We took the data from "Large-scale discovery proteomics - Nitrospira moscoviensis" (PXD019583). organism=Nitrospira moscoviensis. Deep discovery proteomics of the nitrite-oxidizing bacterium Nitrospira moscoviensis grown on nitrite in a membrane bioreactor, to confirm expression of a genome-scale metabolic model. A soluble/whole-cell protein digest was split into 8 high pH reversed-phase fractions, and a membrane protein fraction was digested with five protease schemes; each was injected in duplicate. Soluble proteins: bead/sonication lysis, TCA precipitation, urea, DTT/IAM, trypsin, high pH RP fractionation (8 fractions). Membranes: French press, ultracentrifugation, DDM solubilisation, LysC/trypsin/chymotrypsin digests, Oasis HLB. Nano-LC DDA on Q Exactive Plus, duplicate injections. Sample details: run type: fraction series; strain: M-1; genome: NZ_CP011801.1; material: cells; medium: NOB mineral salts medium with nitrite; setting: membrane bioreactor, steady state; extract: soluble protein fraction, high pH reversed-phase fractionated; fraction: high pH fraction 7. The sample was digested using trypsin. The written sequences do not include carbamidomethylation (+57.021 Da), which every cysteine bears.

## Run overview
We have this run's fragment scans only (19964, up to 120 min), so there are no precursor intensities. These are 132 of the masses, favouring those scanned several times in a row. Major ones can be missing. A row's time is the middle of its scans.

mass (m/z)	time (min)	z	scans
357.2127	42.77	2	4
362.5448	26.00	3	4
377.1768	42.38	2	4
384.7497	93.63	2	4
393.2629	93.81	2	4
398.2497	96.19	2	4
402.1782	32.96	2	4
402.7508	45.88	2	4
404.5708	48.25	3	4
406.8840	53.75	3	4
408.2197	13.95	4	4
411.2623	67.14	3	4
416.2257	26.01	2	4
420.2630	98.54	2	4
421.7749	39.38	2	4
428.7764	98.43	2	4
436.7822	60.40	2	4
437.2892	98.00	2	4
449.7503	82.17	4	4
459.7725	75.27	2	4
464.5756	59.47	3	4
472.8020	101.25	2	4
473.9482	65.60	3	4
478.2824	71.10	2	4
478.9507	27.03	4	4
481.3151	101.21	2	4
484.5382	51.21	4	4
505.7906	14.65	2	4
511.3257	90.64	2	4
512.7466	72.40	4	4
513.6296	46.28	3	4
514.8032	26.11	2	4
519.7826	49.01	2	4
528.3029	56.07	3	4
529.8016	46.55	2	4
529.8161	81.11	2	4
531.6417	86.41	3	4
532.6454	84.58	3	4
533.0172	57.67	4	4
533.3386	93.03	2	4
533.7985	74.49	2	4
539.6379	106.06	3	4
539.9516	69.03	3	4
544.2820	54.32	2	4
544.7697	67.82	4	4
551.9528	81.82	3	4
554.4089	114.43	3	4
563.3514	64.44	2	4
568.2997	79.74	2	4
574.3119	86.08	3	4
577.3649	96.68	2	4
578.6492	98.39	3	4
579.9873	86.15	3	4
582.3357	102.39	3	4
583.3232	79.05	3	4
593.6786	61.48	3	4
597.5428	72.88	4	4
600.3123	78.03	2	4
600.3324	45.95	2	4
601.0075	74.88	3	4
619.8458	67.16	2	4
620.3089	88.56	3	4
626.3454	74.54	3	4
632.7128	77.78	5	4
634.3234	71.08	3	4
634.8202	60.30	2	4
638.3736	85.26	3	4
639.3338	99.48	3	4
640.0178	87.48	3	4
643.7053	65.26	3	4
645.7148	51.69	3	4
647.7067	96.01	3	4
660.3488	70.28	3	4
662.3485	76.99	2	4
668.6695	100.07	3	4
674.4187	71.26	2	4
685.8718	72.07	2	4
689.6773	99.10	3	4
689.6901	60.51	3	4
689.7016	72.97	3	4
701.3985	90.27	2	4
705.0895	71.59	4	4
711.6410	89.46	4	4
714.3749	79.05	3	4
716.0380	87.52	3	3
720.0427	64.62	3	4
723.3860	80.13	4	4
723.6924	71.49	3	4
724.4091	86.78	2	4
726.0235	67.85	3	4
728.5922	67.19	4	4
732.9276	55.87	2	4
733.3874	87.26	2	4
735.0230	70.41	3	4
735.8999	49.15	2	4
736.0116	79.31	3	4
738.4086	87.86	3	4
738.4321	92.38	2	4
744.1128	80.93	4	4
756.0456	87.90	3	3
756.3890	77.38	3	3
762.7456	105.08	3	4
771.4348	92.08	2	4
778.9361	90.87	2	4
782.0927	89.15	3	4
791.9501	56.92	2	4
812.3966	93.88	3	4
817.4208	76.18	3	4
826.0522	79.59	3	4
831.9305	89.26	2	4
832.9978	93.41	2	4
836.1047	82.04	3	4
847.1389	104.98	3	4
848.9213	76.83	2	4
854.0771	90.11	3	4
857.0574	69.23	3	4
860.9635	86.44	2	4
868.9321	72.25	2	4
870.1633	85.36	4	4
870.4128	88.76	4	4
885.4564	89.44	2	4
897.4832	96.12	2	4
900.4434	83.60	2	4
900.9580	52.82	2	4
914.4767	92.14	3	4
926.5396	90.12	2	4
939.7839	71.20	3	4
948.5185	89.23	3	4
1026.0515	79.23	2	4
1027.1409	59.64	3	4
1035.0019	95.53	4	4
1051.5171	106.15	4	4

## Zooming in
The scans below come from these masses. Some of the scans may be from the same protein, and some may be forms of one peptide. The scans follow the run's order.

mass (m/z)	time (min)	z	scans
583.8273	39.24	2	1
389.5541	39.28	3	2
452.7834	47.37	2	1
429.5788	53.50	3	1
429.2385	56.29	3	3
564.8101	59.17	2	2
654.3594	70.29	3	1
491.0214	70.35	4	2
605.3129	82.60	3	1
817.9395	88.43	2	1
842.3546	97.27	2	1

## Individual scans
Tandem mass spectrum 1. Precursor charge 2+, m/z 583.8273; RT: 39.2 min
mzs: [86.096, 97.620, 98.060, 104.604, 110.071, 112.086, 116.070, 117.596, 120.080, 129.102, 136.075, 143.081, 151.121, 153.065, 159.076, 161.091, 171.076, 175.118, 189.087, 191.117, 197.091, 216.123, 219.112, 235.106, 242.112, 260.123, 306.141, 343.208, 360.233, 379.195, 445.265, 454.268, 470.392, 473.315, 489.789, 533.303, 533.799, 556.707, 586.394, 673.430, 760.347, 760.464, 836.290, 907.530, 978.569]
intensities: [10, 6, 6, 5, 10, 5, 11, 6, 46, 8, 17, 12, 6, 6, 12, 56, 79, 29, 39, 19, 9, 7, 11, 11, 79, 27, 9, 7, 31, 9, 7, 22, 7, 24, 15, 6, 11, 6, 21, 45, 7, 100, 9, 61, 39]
Peptide candidates:
  TSAFSSLIGKR | 0.99
Source protein: Putative peptidase (tldD, A0A0K2GAC9)
Peak annotations: 86.096 imm L/I, 112.086 imm R-NH3, 120.080 imm F, 159.076 int(SA), 161.091 a2, 171.076 b2-H2O, 175.118 y1, 189.087 b2, 191.117 int(AF-CO), 219.112 int(AF), 235.106 int(FS), 242.112 b3-H2O, 260.123 b3, 306.141 int(SAF), 343.208 y3-NH3, 360.233 y3, 445.265 y8-H2O²⁺, 454.268 y8²⁺, 473.315 y4, 489.789 y9²⁺, 533.303 y10²⁺, 586.394 y5, 673.430 y6, 760.464 y7, 907.530 y8, 978.569 y9

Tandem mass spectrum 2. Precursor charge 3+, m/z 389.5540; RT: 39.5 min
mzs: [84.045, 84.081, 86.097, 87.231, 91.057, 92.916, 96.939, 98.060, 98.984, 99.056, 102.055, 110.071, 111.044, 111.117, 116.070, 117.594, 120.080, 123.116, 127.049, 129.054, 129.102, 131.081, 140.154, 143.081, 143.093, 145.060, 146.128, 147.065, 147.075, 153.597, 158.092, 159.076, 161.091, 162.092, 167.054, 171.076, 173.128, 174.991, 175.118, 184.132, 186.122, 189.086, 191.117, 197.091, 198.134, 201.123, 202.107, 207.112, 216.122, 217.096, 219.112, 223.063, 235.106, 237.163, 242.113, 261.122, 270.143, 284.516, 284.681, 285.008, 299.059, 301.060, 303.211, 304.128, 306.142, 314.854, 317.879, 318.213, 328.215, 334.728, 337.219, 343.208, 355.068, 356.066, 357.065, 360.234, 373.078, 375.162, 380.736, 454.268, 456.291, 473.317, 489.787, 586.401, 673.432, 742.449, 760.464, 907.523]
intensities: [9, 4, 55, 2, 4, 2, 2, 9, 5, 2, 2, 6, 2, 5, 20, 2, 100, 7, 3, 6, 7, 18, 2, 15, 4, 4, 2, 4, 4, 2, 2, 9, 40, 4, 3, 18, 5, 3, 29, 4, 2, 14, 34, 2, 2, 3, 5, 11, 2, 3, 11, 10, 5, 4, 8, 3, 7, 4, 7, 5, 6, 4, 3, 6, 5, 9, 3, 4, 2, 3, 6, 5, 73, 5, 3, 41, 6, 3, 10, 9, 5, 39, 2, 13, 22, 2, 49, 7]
The same neutral mass as scan 1, in a different charge state and at about the same time. Recurring here: that scan's y3, y4, y5, y6, y7, y8, y8²⁺ and y9²⁺.
Peptide candidates:
  TSAFSSLIGKR | 0.99
Source protein: Putative peptidase (tldD, A0A0K2GAC9)
Peak annotations: 84.081 imm K-NH3, 86.097 imm L/I, 120.080 imm F, 131.081 int(SA-CO), 158.092 y1-NH3, 159.076 int(SA), 161.091 a2, 162.092 a2 isotope, 171.076 b2-H2O, 173.128 int(SL-CO), 175.118 y1, 186.122 int(GK), 189.086 b2, 191.117 int(AF-CO), 201.123 int(SL), 207.112 int(FS-CO), 217.096 int(FS-H2O), 219.112 int(AF), 235.106 int(FS), 237.163 y4²⁺, 242.113 b3-H2O, 303.211 y2, 306.142 int(SAF), 328.215 y6-H2O²⁺, 337.219 y6²⁺, 343.208 y3-NH3, 360.234 y3, 380.736 y7²⁺, 454.268 y8²⁺, 456.291 y4-NH3, 473.317 y4, 489.787 y9²⁺, 586.401 y5, 673.432 y6, 742.449 y7-H2O, 760.464 y7, 907.523 y8

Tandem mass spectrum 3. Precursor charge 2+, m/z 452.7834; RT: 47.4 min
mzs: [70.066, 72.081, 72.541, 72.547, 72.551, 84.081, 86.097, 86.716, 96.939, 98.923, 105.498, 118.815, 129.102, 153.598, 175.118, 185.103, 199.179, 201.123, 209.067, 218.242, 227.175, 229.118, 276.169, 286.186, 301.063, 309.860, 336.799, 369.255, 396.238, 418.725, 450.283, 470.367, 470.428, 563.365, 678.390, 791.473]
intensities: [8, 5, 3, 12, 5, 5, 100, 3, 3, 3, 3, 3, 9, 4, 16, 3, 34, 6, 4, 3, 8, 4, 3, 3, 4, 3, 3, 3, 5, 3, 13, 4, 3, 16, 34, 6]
Peptide candidates:
  LLDIFKR | 0.99
Source protein: DNA polymerase III subunit alpha (dnaE, A0A0K2GC83)
Peak annotations: 84.081 imm K-NH3, 86.097 imm L/I, 175.118 y1, 199.179 a2, 201.123 int(LD-CO), 227.175 b2, 229.118 int(LD), 276.169 int(FK), 286.186 y2-NH3, 396.238 y6²⁺, 450.283 y3, 563.365 y4, 678.390 y5, 791.473 y6

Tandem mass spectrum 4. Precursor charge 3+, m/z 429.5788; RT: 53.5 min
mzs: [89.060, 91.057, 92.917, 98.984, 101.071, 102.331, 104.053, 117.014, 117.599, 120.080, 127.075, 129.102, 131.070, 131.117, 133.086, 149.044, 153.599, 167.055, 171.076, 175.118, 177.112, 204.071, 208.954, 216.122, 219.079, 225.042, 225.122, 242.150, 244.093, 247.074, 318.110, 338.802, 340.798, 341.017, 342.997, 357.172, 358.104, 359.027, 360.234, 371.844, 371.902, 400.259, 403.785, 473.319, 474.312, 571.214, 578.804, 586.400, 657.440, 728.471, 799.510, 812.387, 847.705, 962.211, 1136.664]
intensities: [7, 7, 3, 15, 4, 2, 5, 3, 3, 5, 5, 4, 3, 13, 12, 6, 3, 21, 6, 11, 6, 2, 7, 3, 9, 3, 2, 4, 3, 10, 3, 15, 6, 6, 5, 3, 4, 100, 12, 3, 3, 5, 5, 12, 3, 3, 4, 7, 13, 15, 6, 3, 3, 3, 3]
Peptide candidates:
  LQDMAAALLGKR | 0.99
Source protein: L-allo-threonine aldolase (ltaA, A0A0K2GAZ3)
Peak annotations: 101.071 imm Q, 104.053 imm M, 175.118 y1, 225.122 b2-NH3, 242.150 b2, 318.110 int(DMA), 357.172 b3, 360.234 y3, 400.259 y8²⁺, 473.319 y4, 578.804 y11-NH3²⁺, 586.400 y5, 657.440 y6, 728.471 y7, 799.510 y8

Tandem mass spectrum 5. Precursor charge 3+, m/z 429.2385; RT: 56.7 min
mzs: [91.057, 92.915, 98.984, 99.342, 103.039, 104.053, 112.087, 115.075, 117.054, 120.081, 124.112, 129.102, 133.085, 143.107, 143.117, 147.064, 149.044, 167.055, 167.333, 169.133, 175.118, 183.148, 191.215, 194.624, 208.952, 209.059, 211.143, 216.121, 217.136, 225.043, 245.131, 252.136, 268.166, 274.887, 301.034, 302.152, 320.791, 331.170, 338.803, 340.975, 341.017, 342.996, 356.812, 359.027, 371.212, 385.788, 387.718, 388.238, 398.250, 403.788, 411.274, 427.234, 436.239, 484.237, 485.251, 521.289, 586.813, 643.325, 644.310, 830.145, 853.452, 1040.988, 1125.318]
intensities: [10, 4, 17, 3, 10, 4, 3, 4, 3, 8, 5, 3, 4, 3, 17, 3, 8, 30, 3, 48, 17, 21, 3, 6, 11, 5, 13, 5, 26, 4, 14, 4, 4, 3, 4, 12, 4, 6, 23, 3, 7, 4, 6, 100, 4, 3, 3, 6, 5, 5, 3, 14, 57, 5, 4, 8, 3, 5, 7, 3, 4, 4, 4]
Peptide candidates:
  LMGIPLTGN(+0.98)GRR | 0.99
Source protein: Putative peptidase (tldD, A0A0K2GAC9)
Peak annotations: 104.053 imm M, 112.087 imm R-NH3, 175.118 y1, 194.624 y3²⁺, 217.136 a2, 245.131 b2, 252.136 y4²⁺, 268.166 int(GIP), 302.152 b3, 331.170 y6²⁺, 371.212 y3-NH3, 387.718 y7²⁺, 388.238 y3, 427.234 y8-H2O²⁺, 436.239 y8²⁺, 484.237 int(PLTGN(+0.98)), 521.289 y10²⁺, 586.813 y11²⁺, 643.325 y6-H2O, 644.310 y6-NH3, 853.452 y8-H2O

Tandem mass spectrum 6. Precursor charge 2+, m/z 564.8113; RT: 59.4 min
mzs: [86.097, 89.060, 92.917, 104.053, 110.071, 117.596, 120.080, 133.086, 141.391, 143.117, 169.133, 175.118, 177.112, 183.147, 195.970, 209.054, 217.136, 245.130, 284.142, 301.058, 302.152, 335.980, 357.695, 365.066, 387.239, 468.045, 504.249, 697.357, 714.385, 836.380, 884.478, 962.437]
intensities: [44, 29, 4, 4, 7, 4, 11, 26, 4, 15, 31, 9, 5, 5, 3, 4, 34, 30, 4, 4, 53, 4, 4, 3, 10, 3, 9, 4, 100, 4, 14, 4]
Relative to scan 5, the neutral mass is about 157.09 Da lighter. The peaks in common include that scan's b2, b3 and y1. Moved by the same mass, divided by the ion's charge: scan 5's y8²⁺ to 357.695 (y7²⁺ here).
Peptide candidates:
  LMGIPLTGNGR | 0.99
Source protein: Putative peptidase (tldD, A0A0K2GAC9)
Peak annotations: 86.097 imm L/I, 104.053 imm M, 175.118 y1, 217.136 a2, 245.130 b2, 284.142 b3-H2O, 302.152 b3, 357.695 y7²⁺, 504.249 y5, 697.357 y7-NH3, 714.385 y7

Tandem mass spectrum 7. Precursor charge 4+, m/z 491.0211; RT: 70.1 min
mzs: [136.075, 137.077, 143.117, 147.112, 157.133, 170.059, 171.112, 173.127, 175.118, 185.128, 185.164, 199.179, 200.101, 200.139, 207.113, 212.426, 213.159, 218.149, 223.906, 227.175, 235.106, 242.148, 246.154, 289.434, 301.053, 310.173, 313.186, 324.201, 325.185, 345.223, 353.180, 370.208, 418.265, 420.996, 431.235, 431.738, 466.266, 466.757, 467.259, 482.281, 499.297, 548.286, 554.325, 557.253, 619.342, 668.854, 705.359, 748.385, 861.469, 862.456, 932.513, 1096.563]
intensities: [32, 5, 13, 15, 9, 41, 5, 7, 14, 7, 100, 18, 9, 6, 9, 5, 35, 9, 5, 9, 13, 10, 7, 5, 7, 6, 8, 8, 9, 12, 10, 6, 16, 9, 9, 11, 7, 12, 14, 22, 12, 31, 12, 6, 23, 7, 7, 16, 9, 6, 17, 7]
Peptide candidates:
  QAGILAAAGIYALEHHVAR | 0.99
Source protein: L-allo-threonine aldolase (ltaA, A0A0K2GAZ3)
Peak annotations: 136.075 imm Y, 137.077 imm Y isotope, 175.118 y1, 200.101 b2, 242.148 int(AGI), 246.154 y2, 310.173 y5²⁺, 313.186 int(AAGI), 345.223 y3, 353.180 b4-NH3, 370.208 b4, 431.235 y7²⁺, 466.266 b5-NH3, 466.757 y8²⁺, 467.259 y8²⁺ isotope, 482.281 y4, 548.286 y9²⁺, 554.325 b6, 619.342 y5, 668.854 y12²⁺, 748.385 y6, 861.469 y7, 932.513 y8

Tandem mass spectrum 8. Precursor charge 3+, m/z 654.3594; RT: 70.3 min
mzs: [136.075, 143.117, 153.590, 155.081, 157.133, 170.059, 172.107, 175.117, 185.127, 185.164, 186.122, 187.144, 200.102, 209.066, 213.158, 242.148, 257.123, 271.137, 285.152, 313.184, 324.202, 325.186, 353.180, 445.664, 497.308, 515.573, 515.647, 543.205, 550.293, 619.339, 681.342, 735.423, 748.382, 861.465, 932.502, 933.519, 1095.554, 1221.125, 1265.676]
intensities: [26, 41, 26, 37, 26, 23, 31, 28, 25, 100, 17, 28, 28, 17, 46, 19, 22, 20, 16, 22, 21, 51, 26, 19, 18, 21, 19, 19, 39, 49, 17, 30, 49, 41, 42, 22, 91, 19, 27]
The same neutral mass as scan 7, in a different charge state and at about the same time. Recurring here: that scan's b2, y1, y5, y6, y7 and y8.
Peptide candidates:
  QAGILAAAGIYALEHHVAR | 0.99
Source protein: L-allo-threonine aldolase (ltaA, A0A0K2GAZ3)
Peak annotations: 136.075 imm Y, 157.133 int(LA-CO), 172.107 a2, 175.117 y1, 185.127 int(LA), 200.102 b2, 242.148 int(AGI), 257.123 b3, 271.137 int(AAAG), 313.184 int(AAGI), 353.180 b4-NH3, 619.339 y5, 748.382 y6, 861.465 y7, 932.502 y8, 1095.554 y9, 1265.676 y11

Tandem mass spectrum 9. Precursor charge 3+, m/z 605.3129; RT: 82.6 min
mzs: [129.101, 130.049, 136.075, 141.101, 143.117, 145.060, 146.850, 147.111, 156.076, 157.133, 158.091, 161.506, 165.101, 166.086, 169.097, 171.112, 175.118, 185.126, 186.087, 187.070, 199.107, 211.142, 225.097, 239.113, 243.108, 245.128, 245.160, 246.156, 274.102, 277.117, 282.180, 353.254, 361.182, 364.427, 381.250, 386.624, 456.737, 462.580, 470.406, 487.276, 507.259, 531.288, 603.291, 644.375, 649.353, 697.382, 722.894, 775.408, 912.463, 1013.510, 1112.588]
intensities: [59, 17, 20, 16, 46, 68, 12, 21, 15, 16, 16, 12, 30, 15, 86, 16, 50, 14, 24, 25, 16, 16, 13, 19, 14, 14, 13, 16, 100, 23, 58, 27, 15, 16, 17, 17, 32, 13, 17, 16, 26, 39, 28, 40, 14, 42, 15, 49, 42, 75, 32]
Peptide candidates:
  SGEFPALVTHMIAVGER | 0.99
Source protein: General secretion pathway protein F (gspF, A0A0K2GC48)
Peak annotations: 141.101 int(PA-CO), 143.117 int(AV-CO), 145.060 b2, 157.133 int(AL-CO), 158.091 y1-NH3, 169.097 int(PA), 171.112 int(AV), 175.118 y1, 185.126 int(AL), 187.070 int(GE), 239.113 int(TH), 245.128 int(FP), 274.102 b3, 277.117 int(EF), 282.180 int(PAL), 361.182 y3, 381.250 int(PALV), 456.737 y8²⁺, 507.259 y9²⁺, 531.288 y5, 644.375 y6, 697.382 y13²⁺, 775.408 y7, 912.463 y8, 1013.510 y9, 1112.588 y10

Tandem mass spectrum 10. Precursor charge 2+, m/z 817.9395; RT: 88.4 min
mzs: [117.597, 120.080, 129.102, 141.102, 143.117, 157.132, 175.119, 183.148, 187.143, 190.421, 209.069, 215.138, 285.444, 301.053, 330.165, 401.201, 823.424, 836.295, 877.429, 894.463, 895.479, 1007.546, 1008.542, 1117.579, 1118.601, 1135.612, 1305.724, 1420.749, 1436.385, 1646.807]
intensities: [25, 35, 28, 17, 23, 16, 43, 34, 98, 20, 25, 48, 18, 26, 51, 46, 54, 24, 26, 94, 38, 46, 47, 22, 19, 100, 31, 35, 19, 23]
Peptide candidates:
  TIDAVQLATFGLTER | 0.99
Source protein: Putative peptidase (tldD, A0A0K2GAC9)
Peak annotations: 120.080 imm F, 175.119 y1, 187.143 a2, 215.138 b2, 330.165 b3, 401.201 b4, 823.424 y7, 877.429 y8-NH3, 894.463 y8, 895.479 b9-H2O, 1007.546 y9, 1008.542 y9 isotope, 1117.579 b11, 1135.612 y10, 1305.724 y12, 1420.749 y13

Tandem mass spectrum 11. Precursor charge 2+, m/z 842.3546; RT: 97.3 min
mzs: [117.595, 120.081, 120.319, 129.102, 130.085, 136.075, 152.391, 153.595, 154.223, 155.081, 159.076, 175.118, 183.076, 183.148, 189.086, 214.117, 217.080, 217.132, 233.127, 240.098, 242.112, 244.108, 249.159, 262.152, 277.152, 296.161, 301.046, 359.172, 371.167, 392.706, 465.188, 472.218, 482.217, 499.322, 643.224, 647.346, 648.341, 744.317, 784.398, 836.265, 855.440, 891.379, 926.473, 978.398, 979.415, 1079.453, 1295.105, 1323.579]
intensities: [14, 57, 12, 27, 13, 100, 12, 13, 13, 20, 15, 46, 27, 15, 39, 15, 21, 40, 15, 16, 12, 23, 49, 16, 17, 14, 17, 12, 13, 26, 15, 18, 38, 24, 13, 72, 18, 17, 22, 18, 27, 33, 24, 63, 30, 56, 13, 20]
Peptide candidates:
  SESGPFTSFFDFCR | 0.99
Source protein: DNA polymerase III subunit alpha (dnaE, A0A0K2GC83)
Peak annotations: 120.081 imm F, 175.118 y1, 189.086 a2, 217.080 b2, 242.112 int(SGP), 465.188 y3-NH3, 482.217 y3, 744.317 y5, 891.379 y6, 978.398 y7, 1079.453 y8, 1323.579 y10

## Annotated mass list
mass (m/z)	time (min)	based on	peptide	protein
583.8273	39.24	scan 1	TSAFSSLIGKR	tldD
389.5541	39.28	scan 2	TSAFSSLIGKR	tldD
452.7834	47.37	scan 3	LLDIFKR	dnaE
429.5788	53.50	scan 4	LQDMAAALLGKR	ltaA
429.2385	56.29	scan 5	LMGIPLTGN(+0.98)GRR	tldD
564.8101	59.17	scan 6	LMGIPLTGNGR	tldD
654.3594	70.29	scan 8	QAGILAAAGIYALEHHVAR	ltaA
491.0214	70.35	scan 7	QAGILAAAGIYALEHHVAR	ltaA
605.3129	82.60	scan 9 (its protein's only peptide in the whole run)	SGEFPALVTHMIAVGER	gspF (rests on one peptide)
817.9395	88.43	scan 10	TIDAVQLATFGLTER	tldD
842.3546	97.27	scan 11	SESGPFTSFFDFCR	dnaE

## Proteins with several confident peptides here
- Scans 1, 2, 5, 6 and 10: 4 peptides of Putative peptidase (tldD, A0A0K2GAC9). These scans cover residues 19-33, 290-300 and 353-364 of its 494 residues.
- Scans 3 and 11: 2 peptides of DNA polymerase III subunit alpha (dnaE, A0A0K2GC83). These scans cover residues 847-860 and 1095-1101 of its 1153 residues.
- Scans 4, 7 and 8: 2 peptides of L-allo-threonine aldolase (ltaA, A0A0K2GAZ3). These scans cover residues 39-50 and 233-251 of its 343 residues.